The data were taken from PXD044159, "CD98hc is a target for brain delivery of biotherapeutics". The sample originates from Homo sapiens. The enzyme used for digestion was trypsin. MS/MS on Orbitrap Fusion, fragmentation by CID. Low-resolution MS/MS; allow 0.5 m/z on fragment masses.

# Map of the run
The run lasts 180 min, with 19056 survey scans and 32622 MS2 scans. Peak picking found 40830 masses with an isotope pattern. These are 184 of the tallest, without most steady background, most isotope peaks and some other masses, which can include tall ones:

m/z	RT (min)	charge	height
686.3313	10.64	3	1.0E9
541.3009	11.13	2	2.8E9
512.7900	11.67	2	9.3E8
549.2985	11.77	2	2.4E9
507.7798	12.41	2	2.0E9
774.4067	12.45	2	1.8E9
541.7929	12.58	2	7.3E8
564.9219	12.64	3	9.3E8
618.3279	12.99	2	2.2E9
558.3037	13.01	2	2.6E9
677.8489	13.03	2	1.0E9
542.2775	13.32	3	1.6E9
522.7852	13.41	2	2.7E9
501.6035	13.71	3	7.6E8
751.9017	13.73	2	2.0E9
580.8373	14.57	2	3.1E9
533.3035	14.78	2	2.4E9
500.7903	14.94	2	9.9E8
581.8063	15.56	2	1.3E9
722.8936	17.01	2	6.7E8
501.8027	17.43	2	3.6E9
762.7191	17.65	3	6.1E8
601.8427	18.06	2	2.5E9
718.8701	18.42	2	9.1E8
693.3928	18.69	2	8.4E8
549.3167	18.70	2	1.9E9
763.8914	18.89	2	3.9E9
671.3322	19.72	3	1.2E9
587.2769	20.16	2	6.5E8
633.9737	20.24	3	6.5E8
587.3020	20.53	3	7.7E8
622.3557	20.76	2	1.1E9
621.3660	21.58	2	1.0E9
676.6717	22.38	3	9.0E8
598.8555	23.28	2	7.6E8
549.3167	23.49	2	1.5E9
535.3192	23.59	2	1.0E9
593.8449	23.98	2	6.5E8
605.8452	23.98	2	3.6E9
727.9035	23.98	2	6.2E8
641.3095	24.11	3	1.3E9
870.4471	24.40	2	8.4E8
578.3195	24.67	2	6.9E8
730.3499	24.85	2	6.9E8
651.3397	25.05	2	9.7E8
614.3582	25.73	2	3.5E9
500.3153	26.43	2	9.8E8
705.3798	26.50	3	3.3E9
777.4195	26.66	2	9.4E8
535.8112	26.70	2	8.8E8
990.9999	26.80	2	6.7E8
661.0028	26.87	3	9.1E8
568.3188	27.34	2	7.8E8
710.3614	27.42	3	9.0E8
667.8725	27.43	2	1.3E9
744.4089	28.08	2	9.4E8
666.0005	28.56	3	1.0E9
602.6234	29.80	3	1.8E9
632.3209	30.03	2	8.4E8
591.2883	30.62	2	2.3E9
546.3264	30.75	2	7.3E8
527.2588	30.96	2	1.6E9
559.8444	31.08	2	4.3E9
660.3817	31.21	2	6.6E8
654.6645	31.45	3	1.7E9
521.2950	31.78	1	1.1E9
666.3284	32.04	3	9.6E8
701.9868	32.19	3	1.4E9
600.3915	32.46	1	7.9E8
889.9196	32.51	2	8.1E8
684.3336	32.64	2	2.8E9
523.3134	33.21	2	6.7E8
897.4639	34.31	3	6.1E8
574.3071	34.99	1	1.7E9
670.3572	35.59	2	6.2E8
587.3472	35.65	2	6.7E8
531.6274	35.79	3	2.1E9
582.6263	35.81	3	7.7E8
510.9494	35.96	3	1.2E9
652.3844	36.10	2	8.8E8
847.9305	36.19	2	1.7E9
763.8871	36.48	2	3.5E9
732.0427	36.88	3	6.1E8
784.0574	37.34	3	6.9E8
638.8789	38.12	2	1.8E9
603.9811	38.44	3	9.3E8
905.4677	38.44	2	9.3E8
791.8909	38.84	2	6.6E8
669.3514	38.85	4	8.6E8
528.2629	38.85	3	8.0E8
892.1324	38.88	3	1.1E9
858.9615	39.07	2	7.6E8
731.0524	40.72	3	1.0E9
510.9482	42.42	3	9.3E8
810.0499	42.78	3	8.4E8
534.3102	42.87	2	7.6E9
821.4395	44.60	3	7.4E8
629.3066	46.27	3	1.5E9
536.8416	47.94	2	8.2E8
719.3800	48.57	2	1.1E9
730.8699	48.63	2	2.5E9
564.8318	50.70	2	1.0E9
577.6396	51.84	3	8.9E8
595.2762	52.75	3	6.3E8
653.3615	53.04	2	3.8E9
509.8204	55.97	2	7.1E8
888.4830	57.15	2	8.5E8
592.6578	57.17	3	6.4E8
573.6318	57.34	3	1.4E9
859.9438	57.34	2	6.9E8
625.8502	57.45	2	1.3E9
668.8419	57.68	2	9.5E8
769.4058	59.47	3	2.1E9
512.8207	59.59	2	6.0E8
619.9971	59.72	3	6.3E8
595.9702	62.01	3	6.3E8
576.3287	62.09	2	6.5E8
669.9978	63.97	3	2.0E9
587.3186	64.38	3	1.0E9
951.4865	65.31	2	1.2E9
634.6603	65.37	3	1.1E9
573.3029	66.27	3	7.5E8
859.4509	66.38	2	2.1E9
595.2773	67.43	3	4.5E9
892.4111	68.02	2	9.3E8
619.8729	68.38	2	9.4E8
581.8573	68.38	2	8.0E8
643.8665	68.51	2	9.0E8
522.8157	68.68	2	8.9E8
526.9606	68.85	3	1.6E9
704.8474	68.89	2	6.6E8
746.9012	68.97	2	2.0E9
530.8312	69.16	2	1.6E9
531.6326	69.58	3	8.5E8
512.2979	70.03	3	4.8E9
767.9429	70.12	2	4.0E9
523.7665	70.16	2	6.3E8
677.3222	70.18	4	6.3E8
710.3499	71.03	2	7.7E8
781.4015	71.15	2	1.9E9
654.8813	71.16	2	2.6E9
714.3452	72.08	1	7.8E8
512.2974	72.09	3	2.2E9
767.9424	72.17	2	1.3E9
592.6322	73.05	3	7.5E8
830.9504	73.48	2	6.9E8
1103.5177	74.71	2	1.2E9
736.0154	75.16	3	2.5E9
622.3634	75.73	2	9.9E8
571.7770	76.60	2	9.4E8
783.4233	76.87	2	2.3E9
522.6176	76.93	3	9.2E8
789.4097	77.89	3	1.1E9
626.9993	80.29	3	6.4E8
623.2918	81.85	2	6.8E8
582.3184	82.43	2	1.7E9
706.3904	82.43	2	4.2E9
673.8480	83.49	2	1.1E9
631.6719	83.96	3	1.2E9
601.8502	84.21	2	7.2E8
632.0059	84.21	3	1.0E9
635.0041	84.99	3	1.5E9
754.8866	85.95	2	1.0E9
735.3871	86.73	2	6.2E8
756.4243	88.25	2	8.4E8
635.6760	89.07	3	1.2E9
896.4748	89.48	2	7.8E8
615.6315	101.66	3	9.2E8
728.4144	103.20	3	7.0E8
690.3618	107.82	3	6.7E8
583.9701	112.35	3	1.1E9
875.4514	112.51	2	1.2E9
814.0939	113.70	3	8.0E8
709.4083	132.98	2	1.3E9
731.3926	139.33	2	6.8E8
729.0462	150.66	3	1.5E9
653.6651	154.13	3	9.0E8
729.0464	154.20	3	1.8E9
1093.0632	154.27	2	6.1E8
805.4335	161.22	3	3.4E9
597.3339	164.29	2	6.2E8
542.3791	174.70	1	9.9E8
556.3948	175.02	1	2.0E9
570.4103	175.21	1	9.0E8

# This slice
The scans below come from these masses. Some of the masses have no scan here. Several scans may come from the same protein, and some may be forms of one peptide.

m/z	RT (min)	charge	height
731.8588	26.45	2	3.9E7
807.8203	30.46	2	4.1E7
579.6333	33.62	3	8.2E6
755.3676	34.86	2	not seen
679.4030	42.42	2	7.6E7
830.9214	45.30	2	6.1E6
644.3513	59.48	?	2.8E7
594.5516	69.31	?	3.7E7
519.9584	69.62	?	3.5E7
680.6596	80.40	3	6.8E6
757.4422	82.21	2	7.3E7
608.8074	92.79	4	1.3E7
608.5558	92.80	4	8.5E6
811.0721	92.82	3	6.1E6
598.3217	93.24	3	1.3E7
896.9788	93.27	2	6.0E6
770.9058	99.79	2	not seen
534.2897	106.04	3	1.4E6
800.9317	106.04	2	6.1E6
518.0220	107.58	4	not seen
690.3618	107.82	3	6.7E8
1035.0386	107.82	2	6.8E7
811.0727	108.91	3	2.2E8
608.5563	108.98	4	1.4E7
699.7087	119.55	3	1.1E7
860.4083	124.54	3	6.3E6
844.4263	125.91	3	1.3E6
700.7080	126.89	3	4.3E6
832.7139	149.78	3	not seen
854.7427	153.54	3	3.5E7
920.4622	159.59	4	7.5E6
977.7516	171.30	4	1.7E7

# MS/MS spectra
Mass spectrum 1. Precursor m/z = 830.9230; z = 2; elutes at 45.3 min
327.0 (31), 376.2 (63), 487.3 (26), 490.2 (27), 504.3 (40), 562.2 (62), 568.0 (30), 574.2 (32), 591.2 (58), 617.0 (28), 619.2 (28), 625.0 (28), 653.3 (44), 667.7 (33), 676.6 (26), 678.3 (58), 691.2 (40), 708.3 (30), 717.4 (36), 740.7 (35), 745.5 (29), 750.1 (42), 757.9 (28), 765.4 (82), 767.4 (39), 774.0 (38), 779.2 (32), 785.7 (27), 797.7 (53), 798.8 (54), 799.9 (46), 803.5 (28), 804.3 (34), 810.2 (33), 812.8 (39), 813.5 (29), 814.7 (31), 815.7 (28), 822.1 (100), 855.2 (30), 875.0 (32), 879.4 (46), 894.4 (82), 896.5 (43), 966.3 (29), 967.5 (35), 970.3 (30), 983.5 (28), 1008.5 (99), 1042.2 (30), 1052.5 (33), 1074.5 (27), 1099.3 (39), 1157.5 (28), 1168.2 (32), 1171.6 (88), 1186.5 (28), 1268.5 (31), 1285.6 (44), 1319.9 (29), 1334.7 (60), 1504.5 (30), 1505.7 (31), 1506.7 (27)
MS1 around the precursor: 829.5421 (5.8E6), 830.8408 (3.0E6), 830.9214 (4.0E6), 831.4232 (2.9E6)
Likeliest peptide: INVYYNESSSQK[TMT6plex]
Est. probability: 99%
Could also be: none in contention
Source protein: Tubulin beta-6 chain (TUBB6, Q9BUF5)
Explained peaks: 822.1 = precursor-H2O++, 1008.5 = y7+, 1171.6 = y8+, 765.4 = y5+, 894.4 = y6+, 376.2 = y1+, 1334.7 = y9+, 591.2 = y3+, 678.3 = y4+, 1285.6 = b11+, 653.3 = b5+, 896.5 = b7+, 504.3 = y2+, 767.4 = b6+, 717.4 = y10++, 966.3 = b8-NH3+, 983.5 = b8+, 1157.5 = b10+, 490.2 = b4+, 487.3 = y2-NH3+

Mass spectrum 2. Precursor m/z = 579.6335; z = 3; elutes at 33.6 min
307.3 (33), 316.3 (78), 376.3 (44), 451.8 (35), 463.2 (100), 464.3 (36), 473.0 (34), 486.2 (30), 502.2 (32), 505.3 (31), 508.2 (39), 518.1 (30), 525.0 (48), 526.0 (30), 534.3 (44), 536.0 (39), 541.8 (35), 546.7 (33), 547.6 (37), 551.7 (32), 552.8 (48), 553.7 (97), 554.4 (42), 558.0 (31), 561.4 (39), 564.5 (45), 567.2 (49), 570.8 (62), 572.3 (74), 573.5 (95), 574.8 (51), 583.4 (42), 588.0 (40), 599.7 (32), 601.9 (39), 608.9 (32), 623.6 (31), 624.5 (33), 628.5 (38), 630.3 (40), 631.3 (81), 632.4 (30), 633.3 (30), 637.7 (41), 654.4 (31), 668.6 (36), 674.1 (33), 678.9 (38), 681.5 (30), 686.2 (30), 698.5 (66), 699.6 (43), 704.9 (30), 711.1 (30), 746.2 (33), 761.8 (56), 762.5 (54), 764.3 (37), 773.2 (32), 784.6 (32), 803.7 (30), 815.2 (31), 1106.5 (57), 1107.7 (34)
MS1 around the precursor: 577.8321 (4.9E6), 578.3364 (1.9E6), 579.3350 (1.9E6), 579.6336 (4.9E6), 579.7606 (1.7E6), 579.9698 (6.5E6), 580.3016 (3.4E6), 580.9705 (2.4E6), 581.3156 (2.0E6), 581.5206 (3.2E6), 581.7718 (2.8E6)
Likeliest peptide: LTDC[Carbamidomethyl]VVM[Oxidation]RDPASK[TMT6plex]
Est. probability: 99%
Could also be: none in contention
Source protein: Heterogeneous nuclear ribonucleoproteins A2/B1 (HNRNPA2B1, P22626)
Explained peaks: 463.2 = y2+, 553.7 = b9++, 631.3 = y4+, 1106.5 = b9+, 761.8 = y11++, 574.8 = y8++, 376.3 = y1+, 534.3 = y3+, 637.7 = b11++, 464.3 = y2+ 13C, 451.8 = y6++, 1107.7 = b9+ 13C, 624.5 = y9++, 746.2 = y5+, 632.4 = y4+ 13C, 681.5 = b12++, 803.7 = y12-H2O++ or y12-NH3++

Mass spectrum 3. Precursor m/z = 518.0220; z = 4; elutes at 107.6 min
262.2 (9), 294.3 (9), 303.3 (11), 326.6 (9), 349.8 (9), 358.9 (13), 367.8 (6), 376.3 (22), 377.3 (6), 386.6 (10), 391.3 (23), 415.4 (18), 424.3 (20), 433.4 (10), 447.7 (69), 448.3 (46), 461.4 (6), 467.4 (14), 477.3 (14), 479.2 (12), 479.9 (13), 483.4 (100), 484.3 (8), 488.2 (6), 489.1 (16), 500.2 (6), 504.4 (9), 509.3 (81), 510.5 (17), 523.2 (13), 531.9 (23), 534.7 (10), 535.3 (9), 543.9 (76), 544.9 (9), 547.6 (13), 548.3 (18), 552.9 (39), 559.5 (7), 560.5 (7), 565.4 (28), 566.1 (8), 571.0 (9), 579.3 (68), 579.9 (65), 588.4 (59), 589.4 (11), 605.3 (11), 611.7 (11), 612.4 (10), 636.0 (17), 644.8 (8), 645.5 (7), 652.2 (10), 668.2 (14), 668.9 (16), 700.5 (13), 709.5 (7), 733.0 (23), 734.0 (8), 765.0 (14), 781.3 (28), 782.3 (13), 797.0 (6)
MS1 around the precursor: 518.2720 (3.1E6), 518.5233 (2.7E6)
Likeliest peptide: HSQAVEELAEQLEQTK[TMT6plex]
Est. probability: 99%
Could also be: none in contention
Source protein: Myosin-9 (MYH9, P35579)
Explained peaks: 483.4 = b9++, 447.7 = b8++, 588.4 = y8++, 552.9 = y7++, 781.3 = b7+, 391.3 = b7++, 733.0 = b13++, 376.3 = y1+, 424.3 = b4+ or y5++, 477.3 = y2+, 782.3 = b7+ 13C, 523.2 = b5+, 605.3 = y3+, 652.2 = b6+, 262.2 = b5++, 326.6 = b6++, 644.8 = y9++, 709.5 = y10++, 488.2 = y6++, 797.0 = b14++, 367.8 = y4++, 377.3 = y1+ 13C

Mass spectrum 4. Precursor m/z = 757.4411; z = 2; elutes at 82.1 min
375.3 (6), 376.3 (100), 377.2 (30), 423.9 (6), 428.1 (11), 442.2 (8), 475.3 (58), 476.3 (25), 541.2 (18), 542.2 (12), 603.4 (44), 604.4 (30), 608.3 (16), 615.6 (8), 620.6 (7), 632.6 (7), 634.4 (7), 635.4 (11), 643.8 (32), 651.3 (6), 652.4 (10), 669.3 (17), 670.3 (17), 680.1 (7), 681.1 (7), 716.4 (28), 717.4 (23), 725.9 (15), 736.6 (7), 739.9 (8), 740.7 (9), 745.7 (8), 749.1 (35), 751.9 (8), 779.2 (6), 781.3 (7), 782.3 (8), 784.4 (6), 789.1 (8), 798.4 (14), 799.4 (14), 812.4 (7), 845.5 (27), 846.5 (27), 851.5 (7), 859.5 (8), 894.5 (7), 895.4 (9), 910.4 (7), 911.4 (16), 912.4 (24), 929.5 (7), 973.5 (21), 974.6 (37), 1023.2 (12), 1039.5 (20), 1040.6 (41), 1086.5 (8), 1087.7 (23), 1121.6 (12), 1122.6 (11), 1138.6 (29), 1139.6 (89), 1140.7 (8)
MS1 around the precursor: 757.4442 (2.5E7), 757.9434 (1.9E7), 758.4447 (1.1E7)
Likeliest peptide: VEAQLQELQVK[TMT6plex]
Est. probability: 99%
Could also be: none in contention
Source protein: Myosin-9 (MYH9, P35579)
Explained peaks: 376.3 = y1+, 475.3 = y2+, 603.4 = y3+, 643.8 = y9++, 377.2 = y1+ 13C, 1138.6 = b10+, 716.4 = y4+, 845.5 = y5+, 476.3 = y2+ 13C, 973.5 = y6+, 1039.5 = b9+, 541.2 = b5+, 669.3 = b6+, 911.4 = b8+, 798.4 = b7+, 1121.6 = b10-NH3+, 428.1 = b4+, 1086.5 = y7+, 894.5 = b8-NH3+, 781.3 = b7-NH3+, 651.3 = b6-H2O+

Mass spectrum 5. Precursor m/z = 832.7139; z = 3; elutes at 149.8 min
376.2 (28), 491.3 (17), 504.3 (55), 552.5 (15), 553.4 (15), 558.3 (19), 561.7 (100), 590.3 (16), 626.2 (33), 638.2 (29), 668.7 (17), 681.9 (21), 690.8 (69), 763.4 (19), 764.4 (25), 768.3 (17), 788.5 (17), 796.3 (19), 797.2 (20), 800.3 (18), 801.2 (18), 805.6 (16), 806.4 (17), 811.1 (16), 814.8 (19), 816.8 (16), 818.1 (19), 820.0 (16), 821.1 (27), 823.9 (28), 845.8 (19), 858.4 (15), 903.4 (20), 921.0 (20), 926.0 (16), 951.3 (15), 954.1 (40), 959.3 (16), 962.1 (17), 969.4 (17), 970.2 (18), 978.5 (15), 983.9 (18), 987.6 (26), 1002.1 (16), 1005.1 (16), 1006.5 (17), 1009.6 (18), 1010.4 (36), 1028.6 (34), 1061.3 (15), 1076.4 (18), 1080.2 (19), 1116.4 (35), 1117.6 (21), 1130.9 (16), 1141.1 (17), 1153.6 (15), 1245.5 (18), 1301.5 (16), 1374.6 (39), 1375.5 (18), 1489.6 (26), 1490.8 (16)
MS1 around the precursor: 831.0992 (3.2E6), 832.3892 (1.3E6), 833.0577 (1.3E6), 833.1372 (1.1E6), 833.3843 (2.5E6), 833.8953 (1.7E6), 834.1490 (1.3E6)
Likeliest peptide: SEFLLTDYFEEDPNSAM[Oxidation]DK[TMT6plex]
Est. probability: 98%
Could also be: none in contention
Source protein: Nostrin (NOSTRIN, Q8IVI9)
Explained peaks: 561.7 = y8++, 690.8 = y10++, 504.3 = y7++, 954.1 = y14++, 1374.6 = b11+, 1010.4 = y15++, 1116.4 = b9+, 626.2 = y9++, 638.2 = y3+, 376.2 = y1+, 1489.6 = b12+, 764.4 = y11++, 681.9 = y10-H2O++, 903.4 = y13++, 921.0 = b16-H2O++, 796.3 = y5+, 845.8 = y12++, 1245.5 = b10+, 1375.5 = b11+ 13C, 806.4 = b7+, 491.3 = y2+, 969.4 = b8+, 590.3 = b5+, 1490.8 = b12+ 13C, 1061.3 = b18++

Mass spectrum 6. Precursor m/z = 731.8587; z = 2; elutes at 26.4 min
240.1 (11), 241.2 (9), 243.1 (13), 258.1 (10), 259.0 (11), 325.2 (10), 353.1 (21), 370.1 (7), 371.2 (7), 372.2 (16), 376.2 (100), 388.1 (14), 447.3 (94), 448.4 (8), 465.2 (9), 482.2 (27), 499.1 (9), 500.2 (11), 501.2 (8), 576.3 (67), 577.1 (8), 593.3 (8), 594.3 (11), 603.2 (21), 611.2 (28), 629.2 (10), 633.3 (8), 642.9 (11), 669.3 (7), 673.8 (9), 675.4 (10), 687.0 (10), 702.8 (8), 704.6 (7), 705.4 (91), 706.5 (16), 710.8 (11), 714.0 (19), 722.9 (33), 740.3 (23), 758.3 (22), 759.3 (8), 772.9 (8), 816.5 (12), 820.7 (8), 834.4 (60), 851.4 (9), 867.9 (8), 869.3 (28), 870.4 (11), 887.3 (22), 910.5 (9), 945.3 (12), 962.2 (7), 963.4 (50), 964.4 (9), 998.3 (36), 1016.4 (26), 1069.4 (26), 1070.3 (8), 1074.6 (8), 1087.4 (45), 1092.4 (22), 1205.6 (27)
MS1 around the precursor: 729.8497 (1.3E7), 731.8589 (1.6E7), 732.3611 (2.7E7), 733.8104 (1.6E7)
Likeliest peptide: EQLEEEEEAK[TMT6plex]
Est. probability: 99%
Could also be: none in contention
Source protein: Myosin-9 (MYH9, P35579)
Explained peaks: 376.2 = y1+, 447.3 = y2+, 705.4 = y4+, 576.3 = y3+, 834.4 = y5+, 963.4 = y6+, 1087.4 = b9+, 998.3 = b8-H2O+, 722.9 = precursor-H2O++, 869.3 = b7-H2O+, 611.2 = b5-H2O+, 1205.6 = y8+, 482.2 = b4-H2O+, 1016.4 = b8+, 1069.4 = b9-H2O+, 740.3 = b6-H2O+, 1092.4 = y7+, 887.3 = b7+, 758.3 = b6+, 603.2 = y8++, 353.1 = b3-H2O+, 706.5 = y4+ 13C, 240.1 = b2-H2O+, 870.4 = b7-H2O+ 13C, 500.2 = b4+, 629.2 = b5+, 258.1 = b2+, 964.4 = y6+ 13C, 759.3 = b6+ 13C, 577.1 = y3+ 13C, 448.4 = y2+ 13C, 1074.6 = y7-H2O+, 371.2 = b3+

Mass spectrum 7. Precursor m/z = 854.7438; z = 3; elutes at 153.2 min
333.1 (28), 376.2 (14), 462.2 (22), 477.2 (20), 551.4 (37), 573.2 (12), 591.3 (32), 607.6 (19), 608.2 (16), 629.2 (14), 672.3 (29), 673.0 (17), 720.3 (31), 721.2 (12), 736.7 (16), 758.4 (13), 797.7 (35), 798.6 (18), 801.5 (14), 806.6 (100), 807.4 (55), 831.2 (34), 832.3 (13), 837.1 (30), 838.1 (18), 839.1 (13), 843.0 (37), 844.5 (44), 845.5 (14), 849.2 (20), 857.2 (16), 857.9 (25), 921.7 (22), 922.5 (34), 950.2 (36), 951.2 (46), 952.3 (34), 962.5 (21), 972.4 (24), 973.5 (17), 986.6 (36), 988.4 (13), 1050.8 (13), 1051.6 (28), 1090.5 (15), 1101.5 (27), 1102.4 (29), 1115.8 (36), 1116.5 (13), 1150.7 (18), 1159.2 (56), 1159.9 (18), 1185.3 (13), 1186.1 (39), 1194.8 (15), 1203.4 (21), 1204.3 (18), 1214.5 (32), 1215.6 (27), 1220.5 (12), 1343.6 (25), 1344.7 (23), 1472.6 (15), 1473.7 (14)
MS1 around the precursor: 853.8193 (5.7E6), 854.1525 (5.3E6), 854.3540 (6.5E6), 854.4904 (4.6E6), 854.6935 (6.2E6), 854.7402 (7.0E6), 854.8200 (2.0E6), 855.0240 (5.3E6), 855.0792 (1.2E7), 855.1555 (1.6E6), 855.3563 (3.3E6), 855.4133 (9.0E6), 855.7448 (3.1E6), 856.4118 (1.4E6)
Likeliest peptide: [TMT6plex]-MQQNIQELEEQLEEEESAR
Est. probability: 99%
Could also be: none in contention
Source protein: Myosin-9 (MYH9, P35579)
Explained peaks: 1159.2 = b17++, 844.5 = b5+, 551.4 = b7++, 1115.8 = b16++, 986.6 = b14++, 591.3 = y5+, 1214.5 = b8+, 720.3 = y6+, 672.3 = b9++, 333.1 = y3+, 1215.6 = b8+ 13C, 1101.5 = b7+ or y18++, 1343.6 = b9+, 857.9 = b12++, 972.4 = b6+, 1344.7 = b9+ 13C, 462.2 = y4+, 962.5 = y8+, 849.2 = y7+, 736.7 = b10++, 1194.8 = b18++, 1472.6 = b10+, 1090.5 = y9+, 1473.7 = b10+ 13C, 845.5 = b5+ 13C, 573.2 = y5-H2O+, 721.2 = y6+ 13C

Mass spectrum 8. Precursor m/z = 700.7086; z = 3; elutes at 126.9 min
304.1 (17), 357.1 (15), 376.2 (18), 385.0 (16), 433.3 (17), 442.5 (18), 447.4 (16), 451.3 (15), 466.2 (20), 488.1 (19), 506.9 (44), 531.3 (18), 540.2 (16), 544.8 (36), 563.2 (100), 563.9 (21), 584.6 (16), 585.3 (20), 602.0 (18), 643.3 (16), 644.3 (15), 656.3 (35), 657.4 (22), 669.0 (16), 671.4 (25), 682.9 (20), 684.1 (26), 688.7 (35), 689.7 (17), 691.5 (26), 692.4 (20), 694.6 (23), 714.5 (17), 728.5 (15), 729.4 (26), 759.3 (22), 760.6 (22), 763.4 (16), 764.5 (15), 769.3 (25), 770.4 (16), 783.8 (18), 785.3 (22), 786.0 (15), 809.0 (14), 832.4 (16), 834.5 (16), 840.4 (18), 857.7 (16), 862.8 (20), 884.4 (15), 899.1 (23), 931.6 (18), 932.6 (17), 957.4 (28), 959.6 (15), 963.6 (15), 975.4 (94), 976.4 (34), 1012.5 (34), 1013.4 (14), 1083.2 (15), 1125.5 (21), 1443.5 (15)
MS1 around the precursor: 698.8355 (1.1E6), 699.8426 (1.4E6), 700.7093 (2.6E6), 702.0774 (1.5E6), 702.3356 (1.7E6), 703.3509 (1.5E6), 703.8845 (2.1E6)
Likeliest peptide: [TMT6plex]-ANLQIDQIN[Deamidated]TDLNLER
Est. probability: 90%
Could also be: none in contention
Source protein: Myosin-9 (MYH9, P35579)
Explained peaks: 563.2 = b8++, 975.4 = y8+, 506.9 = b7++, 544.8 = y9++, 656.3 = b4+, 976.4 = y8+ 13C, 1012.5 = b7+, 957.4 = y8-H2O+, 769.3 = b5+, 671.4 = b10++, 694.6 = precursor-H2O+++, 899.1 = b14++, 785.3 = b12++, 759.3 = y6+, 1125.5 = b8+, 488.1 = y8++, 531.3 = y4+, 304.1 = y2+, 770.4 = b5+ 13C, 884.4 = b6+, 644.3 = y5+, 963.6 = b15++, 1013.4 = b7+ 13C

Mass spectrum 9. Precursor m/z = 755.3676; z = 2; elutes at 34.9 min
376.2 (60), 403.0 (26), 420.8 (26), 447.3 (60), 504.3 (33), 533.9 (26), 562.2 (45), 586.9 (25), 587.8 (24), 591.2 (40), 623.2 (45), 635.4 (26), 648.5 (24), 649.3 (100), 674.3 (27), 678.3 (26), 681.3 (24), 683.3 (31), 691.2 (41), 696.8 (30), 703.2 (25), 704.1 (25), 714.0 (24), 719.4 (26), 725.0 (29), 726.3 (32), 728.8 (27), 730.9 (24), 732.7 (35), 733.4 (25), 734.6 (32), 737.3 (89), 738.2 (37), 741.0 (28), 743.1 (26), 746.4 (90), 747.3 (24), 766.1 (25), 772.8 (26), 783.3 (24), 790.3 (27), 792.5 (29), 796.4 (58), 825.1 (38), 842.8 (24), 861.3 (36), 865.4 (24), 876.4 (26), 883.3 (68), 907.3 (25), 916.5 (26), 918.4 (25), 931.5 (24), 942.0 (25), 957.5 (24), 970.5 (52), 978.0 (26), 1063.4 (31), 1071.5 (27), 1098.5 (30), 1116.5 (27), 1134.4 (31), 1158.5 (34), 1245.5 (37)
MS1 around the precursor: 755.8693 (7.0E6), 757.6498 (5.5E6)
Likeliest peptide: TYSSTSSFSDAK[TMT6plex]
Est. probability: 99%
Could also be: none in contention
Source protein: Nostrin (NOSTRIN, Q8IVI9)
Explained peaks: 649.3 = y4+, 746.4 = precursor-H2O++, 883.3 = y6+, 376.2 = y1+, 447.3 = y2+, 796.4 = y5+, 970.5 = y7+, 623.2 = y10++, 562.2 = y3+, 1245.5 = y10+, 861.3 = b8+, 1158.5 = y9+, 1134.4 = b11+, 1063.4 = b10+, 1071.5 = y8+, 1116.5 = b11-H2O+, 865.4 = y6-H2O+

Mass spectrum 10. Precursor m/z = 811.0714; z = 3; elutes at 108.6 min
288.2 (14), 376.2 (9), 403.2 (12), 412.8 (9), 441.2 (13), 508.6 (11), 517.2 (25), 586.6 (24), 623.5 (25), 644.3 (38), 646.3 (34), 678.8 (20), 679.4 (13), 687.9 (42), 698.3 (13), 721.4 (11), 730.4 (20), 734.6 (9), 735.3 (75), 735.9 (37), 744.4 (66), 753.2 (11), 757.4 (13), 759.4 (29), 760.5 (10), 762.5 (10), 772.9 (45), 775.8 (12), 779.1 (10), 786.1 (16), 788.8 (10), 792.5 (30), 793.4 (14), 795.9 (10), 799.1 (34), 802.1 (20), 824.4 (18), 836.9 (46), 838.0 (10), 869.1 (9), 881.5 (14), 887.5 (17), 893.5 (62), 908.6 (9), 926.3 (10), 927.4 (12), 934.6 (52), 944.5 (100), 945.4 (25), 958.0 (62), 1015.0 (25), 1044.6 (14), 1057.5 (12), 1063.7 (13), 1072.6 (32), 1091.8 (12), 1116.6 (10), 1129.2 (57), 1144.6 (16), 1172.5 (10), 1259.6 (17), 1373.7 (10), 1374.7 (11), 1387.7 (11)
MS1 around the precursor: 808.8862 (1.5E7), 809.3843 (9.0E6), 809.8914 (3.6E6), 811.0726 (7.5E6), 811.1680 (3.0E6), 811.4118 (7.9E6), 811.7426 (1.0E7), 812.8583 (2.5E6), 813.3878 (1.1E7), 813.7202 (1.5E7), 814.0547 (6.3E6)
Likeliest peptide: [TMT6plex]-HSAEVAGYQDSIGQLENDLR
Est. probability: 99%
Could also be: none in contention
Source protein: Alpha-internexin (INA, Q16352)
Explained peaks: 944.5 = y8+, 735.3 = b12-H2O++ or b5-H2O+, 744.4 = b12++, 958.0 = b16++, 893.5 = b15++, 1129.2 = b19++, 836.9 = b14++, 772.9 = b13++, 687.9 = b11++, 644.3 = b10++, 646.3 = y5+, 1072.6 = b18++, 759.4 = y6+, 1015.0 = b17++, 517.2 = y4+, 945.4 = y8+ 13C, 678.8 = b11-H2O++, 824.4 = b6+, 887.5 = y7+, 1259.6 = y11+, 1144.6 = y10+, 1044.6 = b8+, 288.2 = y2+, 881.5 = b7+, 441.2 = b7++, 1063.7 = b18-H2O++, 1057.5 = y9+, 927.4 = y8-NH3+, 403.2 = y3+, 775.8 = y13++, 1387.7 = y12+, 1374.7 = b11+, 753.2 = b5+, 760.5 = y6+ 13C, 1172.5 = b9+, 412.8 = b6++

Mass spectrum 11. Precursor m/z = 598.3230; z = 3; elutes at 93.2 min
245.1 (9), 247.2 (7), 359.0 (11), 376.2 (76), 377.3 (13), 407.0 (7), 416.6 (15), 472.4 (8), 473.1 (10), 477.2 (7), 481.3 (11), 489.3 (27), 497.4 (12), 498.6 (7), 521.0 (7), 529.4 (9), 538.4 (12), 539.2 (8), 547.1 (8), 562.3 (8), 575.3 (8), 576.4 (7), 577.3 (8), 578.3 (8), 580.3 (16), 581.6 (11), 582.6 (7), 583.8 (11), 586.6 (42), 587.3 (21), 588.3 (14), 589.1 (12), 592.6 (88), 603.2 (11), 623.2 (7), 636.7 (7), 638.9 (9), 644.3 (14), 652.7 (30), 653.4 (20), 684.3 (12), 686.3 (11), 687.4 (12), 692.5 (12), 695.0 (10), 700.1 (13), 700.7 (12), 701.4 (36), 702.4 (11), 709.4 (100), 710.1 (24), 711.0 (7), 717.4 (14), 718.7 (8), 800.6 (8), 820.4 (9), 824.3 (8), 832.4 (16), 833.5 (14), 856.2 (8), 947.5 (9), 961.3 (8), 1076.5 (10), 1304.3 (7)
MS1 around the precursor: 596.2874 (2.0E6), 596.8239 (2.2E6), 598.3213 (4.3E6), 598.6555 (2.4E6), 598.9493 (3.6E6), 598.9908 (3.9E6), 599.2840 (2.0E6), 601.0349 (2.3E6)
Likeliest peptide: [TMT6plex]-DTAALMDENNLK[TMT6plex]
Est. probability: 99%
Could also be: none in contention
Source protein: Nostrin (NOSTRIN, Q8IVI9)
Explained peaks: 709.4 = b11++, 592.6 = precursor-H2O+++, 376.2 = y1+, 586.6 = b9-H2O++, 701.4 = b5+, 652.7 = b10++, 489.3 = y2+, 832.4 = b6+, 416.6 = b6++, 717.4 = y4+, 377.3 = y1+ 13C, 702.4 = b5+ 13C, 481.3 = y6++, 603.2 = y8++ or y3+, 1076.5 = b8+, 638.9 = y9++, 245.1 = y2++, 947.5 = b7+

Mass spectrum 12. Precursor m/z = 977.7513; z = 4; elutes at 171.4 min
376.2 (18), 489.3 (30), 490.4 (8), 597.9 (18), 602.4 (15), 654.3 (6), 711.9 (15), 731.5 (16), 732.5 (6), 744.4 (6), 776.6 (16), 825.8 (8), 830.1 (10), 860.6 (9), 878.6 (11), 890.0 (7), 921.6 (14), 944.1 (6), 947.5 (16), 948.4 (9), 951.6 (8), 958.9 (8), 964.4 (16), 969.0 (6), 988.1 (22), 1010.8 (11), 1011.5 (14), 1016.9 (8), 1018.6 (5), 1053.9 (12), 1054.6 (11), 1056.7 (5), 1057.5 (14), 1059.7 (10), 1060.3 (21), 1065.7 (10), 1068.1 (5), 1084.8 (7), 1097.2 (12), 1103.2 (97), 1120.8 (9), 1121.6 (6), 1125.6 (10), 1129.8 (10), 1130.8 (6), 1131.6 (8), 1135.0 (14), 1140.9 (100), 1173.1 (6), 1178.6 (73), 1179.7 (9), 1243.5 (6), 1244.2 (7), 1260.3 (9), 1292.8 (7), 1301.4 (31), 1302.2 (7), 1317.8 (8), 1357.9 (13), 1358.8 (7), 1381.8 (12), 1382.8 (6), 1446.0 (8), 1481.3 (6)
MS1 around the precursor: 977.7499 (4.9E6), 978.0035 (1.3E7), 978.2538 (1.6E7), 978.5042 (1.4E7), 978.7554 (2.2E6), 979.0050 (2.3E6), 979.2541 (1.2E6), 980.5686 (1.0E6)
Likeliest peptide: [TMT6plex]-EQQEAIEHIDEVQNEIDRLNEQASEEILK[TMT6plex]
Est. probability: 99%
Could also be: none in contention
Source protein: Protein SET (SET, Q01105)
Explained peaks: 1140.9 = b27+++ or y27+++, 1103.2 = b26+++, 1301.4 = y20++, 489.3 = y2+, 988.1 = b23+++ or y23-H2O+++, 597.9 = b8++, 376.2 = y1+, 964.4 = b22+++, 776.6 = b11++, 731.5 = y4+, 602.4 = y3+, 711.9 = b10++, 921.6 = b21+++, 1057.5 = b7+, 1011.5 = b15++, 1357.9 = y21++, 1381.8 = b21++, 878.6 = b20+++ or y13-H2O++, 1129.8 = y17++, 830.1 = y12++, 1125.6 = b17++, 1065.7 = y16++, 860.6 = y5+, 1260.3 = b19++, 1120.8 = y17-H2O++, 1446.0 = b22++, 490.4 = y2+ 13C, 825.8 = b12++, 890.0 = b13++, 1481.3 = b23++, 744.4 = b4+, 1243.5 = y19++, 944.1 = y14++, 654.3 = b9++, 732.5 = y4+ 13C, 1068.1 = b16++, 1056.7 = y16-H2O++, 1018.6 = y7+

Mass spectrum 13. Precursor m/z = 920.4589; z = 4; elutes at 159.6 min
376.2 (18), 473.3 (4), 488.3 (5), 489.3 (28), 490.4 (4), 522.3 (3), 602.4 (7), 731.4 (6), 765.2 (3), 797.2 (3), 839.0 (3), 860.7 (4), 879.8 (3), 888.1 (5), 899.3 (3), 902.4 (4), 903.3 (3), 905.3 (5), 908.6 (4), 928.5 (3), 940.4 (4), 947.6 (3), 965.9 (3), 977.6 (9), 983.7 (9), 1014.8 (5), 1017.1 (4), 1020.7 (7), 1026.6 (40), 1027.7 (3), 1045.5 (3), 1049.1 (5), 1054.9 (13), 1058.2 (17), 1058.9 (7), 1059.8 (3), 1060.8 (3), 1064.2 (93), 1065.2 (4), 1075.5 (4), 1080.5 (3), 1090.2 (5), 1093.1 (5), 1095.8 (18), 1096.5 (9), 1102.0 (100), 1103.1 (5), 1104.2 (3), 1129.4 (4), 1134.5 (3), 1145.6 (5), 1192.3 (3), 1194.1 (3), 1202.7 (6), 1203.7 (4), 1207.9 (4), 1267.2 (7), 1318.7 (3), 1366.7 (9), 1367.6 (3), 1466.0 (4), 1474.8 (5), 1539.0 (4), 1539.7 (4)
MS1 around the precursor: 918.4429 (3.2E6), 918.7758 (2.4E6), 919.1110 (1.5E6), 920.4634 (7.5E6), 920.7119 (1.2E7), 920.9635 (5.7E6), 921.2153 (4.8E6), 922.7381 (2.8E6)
Compared with scan 12, the neutral mass is about 229.17 Da lighter. The peaks in common include that scan's y1+, y2+, y3+ and y4+. Shifted by that mass, divided by the ion's charge: scan 12's b19++ to 1145.6, b21++ to 1267.2, b23++ to 1366.7, b26+++ to 1026.6.
Likeliest peptide: EQQEAIEHIDEVQNEIDRLNEQASEEILK[TMT6plex]
Est. probability: 90%
Could also be: none in contention
Source protein: Protein SET (SET, Q01105)
Explained peaks: 1102.0 = b28+++, 1064.2 = b27+++, 1026.6 = b26+++, 489.3 = y2+, 376.2 = y1+, 1095.8 = b28-H2O+++, 1058.2 = b27-H2O+++, 977.6 = b25-H2O+++, 983.7 = b25+++, 1366.7 = b23++, 602.4 = y3+, 1267.2 = b21++, 731.4 = y4+, 1202.7 = b20++, 1145.6 = b19++, 1474.8 = b25++, 490.4 = y2+ 13C, 947.6 = y6+

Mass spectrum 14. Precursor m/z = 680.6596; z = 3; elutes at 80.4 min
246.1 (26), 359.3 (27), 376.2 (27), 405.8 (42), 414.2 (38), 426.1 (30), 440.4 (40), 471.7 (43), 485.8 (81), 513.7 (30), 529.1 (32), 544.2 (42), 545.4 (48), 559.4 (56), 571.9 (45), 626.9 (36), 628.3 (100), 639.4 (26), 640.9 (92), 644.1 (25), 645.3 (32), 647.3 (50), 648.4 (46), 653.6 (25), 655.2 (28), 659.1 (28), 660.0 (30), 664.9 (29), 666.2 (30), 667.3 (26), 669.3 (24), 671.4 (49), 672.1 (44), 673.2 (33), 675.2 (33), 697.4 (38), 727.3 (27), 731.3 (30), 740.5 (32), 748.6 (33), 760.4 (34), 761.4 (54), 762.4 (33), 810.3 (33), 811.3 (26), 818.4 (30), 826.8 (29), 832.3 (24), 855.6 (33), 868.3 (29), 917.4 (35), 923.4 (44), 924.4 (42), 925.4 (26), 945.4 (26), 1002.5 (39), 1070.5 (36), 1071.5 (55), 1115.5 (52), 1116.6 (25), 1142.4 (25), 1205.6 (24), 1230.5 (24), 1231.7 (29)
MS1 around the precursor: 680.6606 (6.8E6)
Likeliest peptide: [TMT6plex]-NAEEHC[Carbamidomethyl]FYIEETLR
Est. probability: 99%
Could also be: none in contention
Source protein: EMILIN-2 (EMILIN2, Q9BXX0)
Explained peaks: 640.9 = b8++, 485.8 = b6++, 559.4 = b7++, 647.3 = y5+, 923.4 = y7+, 544.2 = b3+, 405.8 = b5++, 697.4 = b9++, 1070.5 = y8+, 760.4 = y6+, 810.3 = b5+, 868.3 = b12-NH3++ or b12-H2O++, 826.8 = b11++, 655.2 = b4-H2O+, 1230.5 = y9+

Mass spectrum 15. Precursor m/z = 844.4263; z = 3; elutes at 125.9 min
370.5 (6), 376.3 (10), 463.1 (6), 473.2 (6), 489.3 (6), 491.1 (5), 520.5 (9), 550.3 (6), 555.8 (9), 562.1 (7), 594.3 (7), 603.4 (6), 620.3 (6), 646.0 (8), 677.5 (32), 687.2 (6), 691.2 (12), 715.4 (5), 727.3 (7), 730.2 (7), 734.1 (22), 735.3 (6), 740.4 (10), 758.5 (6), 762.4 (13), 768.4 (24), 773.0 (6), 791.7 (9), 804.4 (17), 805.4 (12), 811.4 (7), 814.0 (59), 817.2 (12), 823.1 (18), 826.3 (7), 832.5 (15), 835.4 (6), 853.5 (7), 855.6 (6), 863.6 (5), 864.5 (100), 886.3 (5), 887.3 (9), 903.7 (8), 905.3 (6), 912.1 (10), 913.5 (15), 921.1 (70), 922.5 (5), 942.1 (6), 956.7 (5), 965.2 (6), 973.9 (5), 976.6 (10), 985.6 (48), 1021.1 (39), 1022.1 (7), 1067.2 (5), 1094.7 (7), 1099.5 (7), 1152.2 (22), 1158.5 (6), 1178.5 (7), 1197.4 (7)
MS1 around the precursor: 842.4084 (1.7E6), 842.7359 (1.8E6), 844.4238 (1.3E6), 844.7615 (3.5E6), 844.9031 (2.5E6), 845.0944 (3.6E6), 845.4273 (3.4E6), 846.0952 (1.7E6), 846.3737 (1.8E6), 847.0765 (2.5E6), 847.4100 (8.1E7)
Likeliest peptide: VEDM[Oxidation]AELTC[Carbamidomethyl]LNEASVLHNLK[TMT6plex]
Est. probability: 99%
Could also be: none in contention
Source protein: Myosin-9 (MYH9, P35579) (or a close relative)
Explained peaks: 864.5 = y13++, 921.1 = y14++, 814.0 = y12++, 985.6 = y15++, 1021.1 = y16++, 677.5 = y10++, 768.4 = y18+++, 734.1 = y11++, 1152.2 = y18++, 804.4 = b7+, 691.2 = b6+, 376.3 = y1+, 976.6 = y15-H2O++, 740.4 = y4+, 912.1 = y14-H2O++, 520.5 = y7++, 555.8 = y8++, 887.3 = b8-H2O+ or b16-H2O++, 1094.7 = y17++, 853.5 = y5+, 562.1 = b5+, 1178.5 = b10+, 489.3 = y2+, 603.4 = y3+, 905.3 = b8+, 473.2 = b4-H2O+, 491.1 = b4+

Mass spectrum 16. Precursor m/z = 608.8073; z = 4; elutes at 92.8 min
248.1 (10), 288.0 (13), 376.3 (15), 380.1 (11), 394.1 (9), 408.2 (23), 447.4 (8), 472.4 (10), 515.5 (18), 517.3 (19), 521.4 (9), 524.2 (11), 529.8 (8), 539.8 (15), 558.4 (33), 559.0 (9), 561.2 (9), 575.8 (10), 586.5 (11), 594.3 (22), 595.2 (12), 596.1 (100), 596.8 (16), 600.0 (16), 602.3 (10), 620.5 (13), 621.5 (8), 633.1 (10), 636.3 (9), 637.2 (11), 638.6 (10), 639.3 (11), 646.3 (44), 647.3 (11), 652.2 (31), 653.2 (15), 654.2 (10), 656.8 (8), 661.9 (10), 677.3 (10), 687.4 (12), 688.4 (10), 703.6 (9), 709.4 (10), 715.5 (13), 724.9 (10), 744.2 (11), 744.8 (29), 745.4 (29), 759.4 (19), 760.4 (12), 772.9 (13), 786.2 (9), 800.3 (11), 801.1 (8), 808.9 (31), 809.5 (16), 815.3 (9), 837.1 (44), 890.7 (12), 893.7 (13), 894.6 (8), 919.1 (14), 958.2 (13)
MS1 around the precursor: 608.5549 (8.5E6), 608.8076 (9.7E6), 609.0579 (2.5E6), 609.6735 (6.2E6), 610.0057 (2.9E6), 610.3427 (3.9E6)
Likeliest peptide: [TMT6plex]-HSAEVAGYQDSIGQLENDLR as its M+1 isotope
Est. probability: 90%
Could also be: none in contention
Source protein: Alpha-internexin (INA, Q16352)
Explained peaks: 646.3 = y5+, 837.1 = b14++, 517.3 = y4+, 759.4 = y6+, 772.9 = b13++, 893.7 = b15++, 288.0 = y2+, 958.2 = b16++, 760.4 = y6+ 13C, 647.3 = y5+ 13C

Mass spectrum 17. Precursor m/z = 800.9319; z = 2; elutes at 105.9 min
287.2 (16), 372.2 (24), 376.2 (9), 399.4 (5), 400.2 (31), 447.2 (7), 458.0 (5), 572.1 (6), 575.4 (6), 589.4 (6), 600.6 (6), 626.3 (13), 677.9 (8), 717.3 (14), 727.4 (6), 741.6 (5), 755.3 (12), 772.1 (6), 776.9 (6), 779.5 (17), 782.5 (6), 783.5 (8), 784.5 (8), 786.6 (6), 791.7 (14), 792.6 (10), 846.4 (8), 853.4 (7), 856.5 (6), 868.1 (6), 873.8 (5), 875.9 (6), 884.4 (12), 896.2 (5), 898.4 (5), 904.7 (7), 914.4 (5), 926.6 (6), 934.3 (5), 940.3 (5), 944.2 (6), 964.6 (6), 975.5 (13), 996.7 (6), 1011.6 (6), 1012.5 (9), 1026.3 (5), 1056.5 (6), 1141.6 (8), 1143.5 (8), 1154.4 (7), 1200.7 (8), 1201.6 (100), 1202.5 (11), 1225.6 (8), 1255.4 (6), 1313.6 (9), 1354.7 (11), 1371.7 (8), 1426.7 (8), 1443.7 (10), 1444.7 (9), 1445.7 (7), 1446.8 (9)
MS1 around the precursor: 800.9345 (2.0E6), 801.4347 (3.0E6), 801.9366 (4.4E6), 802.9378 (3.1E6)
Likeliest peptide: [TMT6plex]-GIPEEEQMGLLR
Est. probability: 99%
Could also be: none in contention
Source protein: Myosin-9 (MYH9, P35579)
Explained peaks: 1201.6 = y10+, 400.2 = b2+, 372.2 = a2+, 287.2 = b1+, 791.7 = precursor-H2O++, 717.3 = y6+, 626.3 = b4+, 975.5 = y8+, 884.4 = b6+, 755.3 = b5+, 1202.5 = y10+ 13C, 1313.6 = b10+, 1012.5 = b7+, 1426.7 = b11+, 846.4 = y7+, 1200.7 = b9+, 1143.5 = b8+, 727.4 = a5+, 856.5 = a6+, 589.4 = y5+

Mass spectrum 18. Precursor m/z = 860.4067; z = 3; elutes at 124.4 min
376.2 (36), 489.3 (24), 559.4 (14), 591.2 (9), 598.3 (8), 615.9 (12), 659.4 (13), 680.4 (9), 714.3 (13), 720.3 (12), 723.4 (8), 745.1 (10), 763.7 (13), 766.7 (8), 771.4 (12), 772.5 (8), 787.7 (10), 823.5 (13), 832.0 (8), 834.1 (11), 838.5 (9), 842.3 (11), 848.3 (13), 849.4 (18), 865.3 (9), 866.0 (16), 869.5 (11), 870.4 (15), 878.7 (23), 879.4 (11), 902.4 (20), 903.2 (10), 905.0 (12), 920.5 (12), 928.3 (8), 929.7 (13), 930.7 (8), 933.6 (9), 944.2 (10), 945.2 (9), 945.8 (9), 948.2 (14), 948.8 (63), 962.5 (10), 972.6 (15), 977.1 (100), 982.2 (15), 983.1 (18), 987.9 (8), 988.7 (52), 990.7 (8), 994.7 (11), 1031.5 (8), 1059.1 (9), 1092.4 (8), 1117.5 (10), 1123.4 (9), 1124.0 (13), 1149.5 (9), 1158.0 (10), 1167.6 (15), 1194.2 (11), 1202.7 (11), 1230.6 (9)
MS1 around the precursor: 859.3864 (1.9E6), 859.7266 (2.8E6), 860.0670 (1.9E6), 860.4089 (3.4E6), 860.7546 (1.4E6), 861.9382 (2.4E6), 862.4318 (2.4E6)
Likeliest peptide: [TMT6plex]-M[Oxidation]QQNIQELEEQLEEEESAR as its M+1 isotope
Est. probability: 75%
Could also be: [TMT6plex]-M[Oxidation]QQNIQELEEQ[Deamidated]LEEEESAR (confidence 10%); something else (confidence 15%)
Source protein: Myosin-9 (MYH9, P35579)
Explained peaks for the first candidate: 988.7 = b6+, 849.4 = y7+, 720.3 = y6+, 994.7 = b14++, 1202.7 = b18++ or a8+, 1117.5 = b7+, 745.1 = b10++, 962.5 = y8+, 1230.6 = b8+, 680.4 = b9++, 1059.1 = b15++, 591.2 = y5+

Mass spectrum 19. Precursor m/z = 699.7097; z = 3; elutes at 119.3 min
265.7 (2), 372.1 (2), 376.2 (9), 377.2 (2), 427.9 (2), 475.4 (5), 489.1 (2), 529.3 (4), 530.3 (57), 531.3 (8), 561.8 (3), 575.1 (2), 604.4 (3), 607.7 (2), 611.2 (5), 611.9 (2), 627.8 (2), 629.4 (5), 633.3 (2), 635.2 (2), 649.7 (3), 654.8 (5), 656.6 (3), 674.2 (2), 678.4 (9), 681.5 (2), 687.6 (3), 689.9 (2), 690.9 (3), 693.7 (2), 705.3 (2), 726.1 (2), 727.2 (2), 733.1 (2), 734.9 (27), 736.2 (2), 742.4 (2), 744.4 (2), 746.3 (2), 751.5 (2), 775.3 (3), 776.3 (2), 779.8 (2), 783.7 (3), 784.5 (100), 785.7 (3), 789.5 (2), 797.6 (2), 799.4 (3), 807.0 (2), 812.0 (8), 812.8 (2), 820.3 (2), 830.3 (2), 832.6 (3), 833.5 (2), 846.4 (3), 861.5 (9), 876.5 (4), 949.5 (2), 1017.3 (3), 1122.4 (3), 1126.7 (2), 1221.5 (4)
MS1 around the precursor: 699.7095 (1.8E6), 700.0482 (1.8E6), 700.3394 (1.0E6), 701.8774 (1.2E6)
Likeliest peptide: [TMT6plex]-EGDEDNQPLAGLVPGK[TMT6plex]
Est. probability: 99%
Could also be: none in contention
Source protein: Protein PALS1 (PALS1, Q8N3R9)
Explained peaks: 784.5 = b13++, 530.3 = y3+, 734.9 = b12++, 376.2 = y1+, 678.4 = b11++, 861.5 = b15++, 629.4 = y4+, 799.4 = y6+, 377.2 = y1+ 13C, 742.4 = y5+

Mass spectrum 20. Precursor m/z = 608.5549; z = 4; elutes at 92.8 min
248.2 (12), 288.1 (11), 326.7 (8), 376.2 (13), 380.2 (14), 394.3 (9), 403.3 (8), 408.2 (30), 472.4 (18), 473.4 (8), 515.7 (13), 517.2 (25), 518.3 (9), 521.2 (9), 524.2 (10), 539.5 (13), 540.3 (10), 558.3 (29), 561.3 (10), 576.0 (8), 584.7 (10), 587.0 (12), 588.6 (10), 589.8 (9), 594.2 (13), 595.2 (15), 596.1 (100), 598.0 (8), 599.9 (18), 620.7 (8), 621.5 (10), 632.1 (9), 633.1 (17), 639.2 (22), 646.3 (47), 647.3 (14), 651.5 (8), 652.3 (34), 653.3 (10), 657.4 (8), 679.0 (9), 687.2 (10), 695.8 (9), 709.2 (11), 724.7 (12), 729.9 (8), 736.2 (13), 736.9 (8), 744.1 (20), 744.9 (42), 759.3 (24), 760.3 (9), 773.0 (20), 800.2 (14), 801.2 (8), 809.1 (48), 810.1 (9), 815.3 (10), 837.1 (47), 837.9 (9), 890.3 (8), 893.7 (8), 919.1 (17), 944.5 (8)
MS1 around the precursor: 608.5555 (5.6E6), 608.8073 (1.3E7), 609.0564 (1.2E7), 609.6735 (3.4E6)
The same neutral mass as scan 10, in a different charge state, but 16 min earlier. The peaks in common include scan 10's b14++, b15++, y2+, y3+, y4+, y5+, y6+ and y8+.
Likeliest peptide: [TMT6plex]-HSAEVAGYQDSIGQLENDLR
Est. probability: 90%
Could also be: none in contention
Source protein: Alpha-internexin (INA, Q16352)
Explained peaks: 837.1 = b14++, 646.3 = y5+, 517.2 = y4+, 759.3 = y6+, 773.0 = b13++, 647.3 = y5+ 13C, 587.0 = b9++, 288.1 = y2+, 760.3 = y6+ 13C, 518.3 = y4+ 13C, 893.7 = b15++, 944.5 = y8+, 403.3 = y3+

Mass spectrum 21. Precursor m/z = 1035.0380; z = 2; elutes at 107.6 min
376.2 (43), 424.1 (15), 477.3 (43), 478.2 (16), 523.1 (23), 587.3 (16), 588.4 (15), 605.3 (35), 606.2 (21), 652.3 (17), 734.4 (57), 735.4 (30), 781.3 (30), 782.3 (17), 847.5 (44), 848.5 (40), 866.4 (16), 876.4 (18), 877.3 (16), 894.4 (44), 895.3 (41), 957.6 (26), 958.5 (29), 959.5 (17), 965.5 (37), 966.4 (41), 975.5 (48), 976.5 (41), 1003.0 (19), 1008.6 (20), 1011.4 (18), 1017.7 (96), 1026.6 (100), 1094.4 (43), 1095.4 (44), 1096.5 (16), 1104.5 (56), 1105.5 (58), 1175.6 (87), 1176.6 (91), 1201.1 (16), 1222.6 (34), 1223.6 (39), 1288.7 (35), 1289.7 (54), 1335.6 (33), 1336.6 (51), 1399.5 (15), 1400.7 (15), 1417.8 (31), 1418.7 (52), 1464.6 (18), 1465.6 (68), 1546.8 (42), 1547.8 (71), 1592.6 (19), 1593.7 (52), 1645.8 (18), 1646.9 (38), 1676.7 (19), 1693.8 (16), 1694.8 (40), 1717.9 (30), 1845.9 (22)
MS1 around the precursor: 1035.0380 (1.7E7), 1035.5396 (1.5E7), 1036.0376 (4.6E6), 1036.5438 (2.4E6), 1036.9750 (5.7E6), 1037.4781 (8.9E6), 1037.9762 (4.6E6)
Same neutral mass as scan 3, in a different charge state and at about the same time. Shared peaks include that scan's b5+, b6+, b7+, y1+, y2+ and y3+.
Likeliest peptide: HSQAVEELAEQLEQTK[TMT6plex]
Est. probability: 99%
Could also be: none in contention
Source protein: Myosin-9 (MYH9, P35579)
Explained peaks: 1175.6 = y8+, 734.4 = y4+, 1104.5 = y7+, 975.5 = y6+, 847.5 = y5+, 894.4 = b8+, 376.2 = y1+, 1094.4 = b10+, 477.3 = y2+, 1546.8 = y11+, 966.4 = y15++, 965.5 = b9+, 605.3 = y3+, 1288.7 = y9+, 1222.6 = b11+, 1335.6 = b12+, 1417.8 = y10+, 781.3 = b7+, 735.4 = y4+ 13C, 958.5 = y6-NH3+, 957.6 = y6-H2O+ or y15-H2O++, 523.1 = b5+, 1592.6 = b14+, 1676.7 = b15-NH3+, 1464.6 = b13+, 1645.8 = y12+, 876.4 = b8-H2O+, 652.3 = b6+, 959.5 = y6-NH3+ 13C, 782.3 = b7+ 13C, 478.2 = y2+ 13C, 587.3 = y3-H2O+, 866.4 = a8+, 1693.8 = b15+, 1400.7 = y10-NH3+, 424.1 = b4+

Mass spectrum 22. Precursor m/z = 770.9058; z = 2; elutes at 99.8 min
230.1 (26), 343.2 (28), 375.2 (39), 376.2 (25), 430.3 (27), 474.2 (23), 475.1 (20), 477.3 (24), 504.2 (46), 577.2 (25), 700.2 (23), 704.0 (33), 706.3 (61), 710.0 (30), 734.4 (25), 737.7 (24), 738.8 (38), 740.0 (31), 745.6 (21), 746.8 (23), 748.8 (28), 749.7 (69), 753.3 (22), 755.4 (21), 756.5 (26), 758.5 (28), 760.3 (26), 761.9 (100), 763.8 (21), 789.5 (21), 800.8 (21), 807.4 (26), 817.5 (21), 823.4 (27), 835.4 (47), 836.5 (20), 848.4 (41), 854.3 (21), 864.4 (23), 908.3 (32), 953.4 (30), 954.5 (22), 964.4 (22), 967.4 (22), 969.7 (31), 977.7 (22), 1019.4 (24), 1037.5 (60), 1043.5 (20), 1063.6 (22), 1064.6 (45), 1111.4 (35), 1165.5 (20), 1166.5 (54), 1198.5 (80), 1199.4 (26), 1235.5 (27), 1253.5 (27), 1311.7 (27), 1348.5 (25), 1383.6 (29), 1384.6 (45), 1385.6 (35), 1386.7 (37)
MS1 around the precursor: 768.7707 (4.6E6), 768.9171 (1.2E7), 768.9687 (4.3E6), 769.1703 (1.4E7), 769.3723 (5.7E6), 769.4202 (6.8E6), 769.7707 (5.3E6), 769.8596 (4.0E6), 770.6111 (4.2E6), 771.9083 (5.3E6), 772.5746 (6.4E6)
Likeliest peptide: [TMT6plex]-LSFETTEESLR
Est. probability: 99%
Could also be: none in contention
Source protein: Heterogeneous nuclear ribonucleoproteins A2/B1 (HNRNPA2B1, P22626)
Explained peaks: 761.9 = precursor-H2O++, 1198.5 = y10+, 706.3 = b4+, 1037.5 = b7+, 1166.5 = b8+, 835.4 = y7+, 504.2 = y4+, 375.2 = y3+, 1111.4 = y9+, 908.3 = b6+, 343.2 = b1+, 1253.5 = b9+, 1235.5 = b9-H2O+, 430.3 = b2+, 1199.4 = y10+ 13C, 807.4 = b5+, 1348.5 = b10-H2O+, 734.4 = y6+, 577.2 = b3+, 1019.4 = b7-H2O+, 964.4 = y8+, 836.5 = y7+ 13C

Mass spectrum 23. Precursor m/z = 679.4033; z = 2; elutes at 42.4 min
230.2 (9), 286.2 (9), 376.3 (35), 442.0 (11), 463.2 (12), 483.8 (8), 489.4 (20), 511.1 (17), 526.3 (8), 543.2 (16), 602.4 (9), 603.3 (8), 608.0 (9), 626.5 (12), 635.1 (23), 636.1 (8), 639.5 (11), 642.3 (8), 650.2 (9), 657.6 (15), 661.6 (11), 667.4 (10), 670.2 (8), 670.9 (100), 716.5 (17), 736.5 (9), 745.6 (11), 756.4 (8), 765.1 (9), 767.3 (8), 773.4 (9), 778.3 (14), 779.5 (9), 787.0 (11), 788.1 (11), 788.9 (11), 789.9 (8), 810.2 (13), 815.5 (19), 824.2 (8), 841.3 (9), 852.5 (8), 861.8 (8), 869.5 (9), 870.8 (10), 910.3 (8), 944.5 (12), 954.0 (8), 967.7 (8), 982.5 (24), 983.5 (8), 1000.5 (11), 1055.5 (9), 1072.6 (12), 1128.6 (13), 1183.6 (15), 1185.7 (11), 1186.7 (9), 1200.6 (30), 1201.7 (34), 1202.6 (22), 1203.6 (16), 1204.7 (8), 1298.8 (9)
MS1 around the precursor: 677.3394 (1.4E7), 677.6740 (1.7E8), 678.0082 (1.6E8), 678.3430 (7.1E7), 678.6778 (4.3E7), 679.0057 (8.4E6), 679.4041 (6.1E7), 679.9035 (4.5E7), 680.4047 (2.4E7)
Likeliest peptide: REQEVNILK[TMT6plex]
Est. probability: 99%
Could also be: none in contention
Source protein: Myosin-9 (MYH9, P35579)
Explained peaks: 376.3 = y1+, 1201.7 = y8+, 982.5 = b8+, 1202.6 = y8+ 13C, 489.4 = y2+, 815.5 = y5+, 716.5 = y4+, 543.2 = b4+, 944.5 = y6+, 1072.6 = y7+, 869.5 = b7+, 602.4 = y3+, 286.2 = b2+, 526.3 = b4-NH3+, 756.4 = b6+, 852.5 = b7-NH3+, 983.5 = b8+ 13C, 642.3 = b5+

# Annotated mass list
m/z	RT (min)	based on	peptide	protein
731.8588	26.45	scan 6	EQLEEEEEAK[TMT6plex]	MYH9
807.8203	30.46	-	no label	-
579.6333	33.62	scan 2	LTDC[Carbamidomethyl]VVM[Oxidation]RDPASK[TMT6plex]	HNRNPA2B1
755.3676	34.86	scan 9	TYSSTSSFSDAK[TMT6plex]	NOSTRIN
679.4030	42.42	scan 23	REQEVNILK[TMT6plex]	MYH9
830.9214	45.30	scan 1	INVYYNESSSQK[TMT6plex]	TUBB6
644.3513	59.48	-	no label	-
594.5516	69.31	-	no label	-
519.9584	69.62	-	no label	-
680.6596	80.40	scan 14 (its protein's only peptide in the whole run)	[TMT6plex]-NAEEHC[Carbamidomethyl]FYIEETLR	EMILIN2 (rests on one peptide)
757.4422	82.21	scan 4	VEAQLQELQVK[TMT6plex]	MYH9
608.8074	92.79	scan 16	[TMT6plex]-HSAEVAGYQDSIGQLENDLR as its M+1 isotope	INA
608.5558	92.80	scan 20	[TMT6plex]-HSAEVAGYQDSIGQLENDLR	INA
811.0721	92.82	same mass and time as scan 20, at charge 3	[TMT6plex]-HSAEVAGYQDSIGQLENDLR	INA
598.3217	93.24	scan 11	[TMT6plex]-DTAALMDENNLK[TMT6plex]	NOSTRIN
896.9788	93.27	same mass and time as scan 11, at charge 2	[TMT6plex]-DTAALMDENNLK[TMT6plex]	NOSTRIN
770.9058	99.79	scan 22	[TMT6plex]-LSFETTEESLR	HNRNPA2B1
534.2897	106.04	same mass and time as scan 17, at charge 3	[TMT6plex]-GIPEEEQMGLLR	MYH9
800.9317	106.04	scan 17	[TMT6plex]-GIPEEEQMGLLR	MYH9
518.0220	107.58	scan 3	HSQAVEELAEQLEQTK[TMT6plex]	MYH9
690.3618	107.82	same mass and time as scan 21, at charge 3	HSQAVEELAEQLEQTK[TMT6plex]	MYH9
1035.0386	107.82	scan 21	HSQAVEELAEQLEQTK[TMT6plex]	MYH9
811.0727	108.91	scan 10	[TMT6plex]-HSAEVAGYQDSIGQLENDLR	INA
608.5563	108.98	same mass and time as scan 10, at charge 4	[TMT6plex]-HSAEVAGYQDSIGQLENDLR	INA
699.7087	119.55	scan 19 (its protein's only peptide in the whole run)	[TMT6plex]-EGDEDNQPLAGLVPGK[TMT6plex]	PALS1 (rests on one peptide)
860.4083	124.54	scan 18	[TMT6plex]-M[Oxidation]QQNIQELEEQLEEEESAR as its M+1 isotope (modification uncertain)	MYH9
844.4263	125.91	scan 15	VEDM[Oxidation]AELTC[Carbamidomethyl]LNEASVLHNLK[TMT6plex]	MYH9 (or a close relative)
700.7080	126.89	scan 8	[TMT6plex]-ANLQIDQIN[Deamidated]TDLNLER	MYH9
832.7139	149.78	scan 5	SEFLLTDYFEEDPNSAM[Oxidation]DK[TMT6plex]	NOSTRIN
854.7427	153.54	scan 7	[TMT6plex]-MQQNIQELEEQLEEEESAR	MYH9
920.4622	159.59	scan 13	EQQEAIEHIDEVQNEIDRLNEQASEEILK[TMT6plex]	SET
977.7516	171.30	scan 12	[TMT6plex]-EQQEAIEHIDEVQNEIDRLNEQASEEILK[TMT6plex]	SET

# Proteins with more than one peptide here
- Scans 2 and 22: 2 peptides of Heterogeneous nuclear ribonucleoproteins A2/B1 (HNRNPA2B1, P22626). These scans cover residues 28-38 and 47-59 of its 353 residues.
- Scans 3, 4, 6, 7, 8, 15, 17, 18, 21 and 23: 8 peptides of Myosin-9 (MYH9, P35579). These scans cover residues 83-102, 330-341, 941-959, 1165-1173, 1194-1209, 1250-1260, 1343-1352 and 1755-1770 of its 1960 residues. 1 of the peptides could also come from a close relative.
- Scans 5, 9 and 11: 3 peptides of Nostrin (NOSTRIN, Q8IVI9). These scans cover residues 277-295, 329-340 and 344-355 of its 506 residues.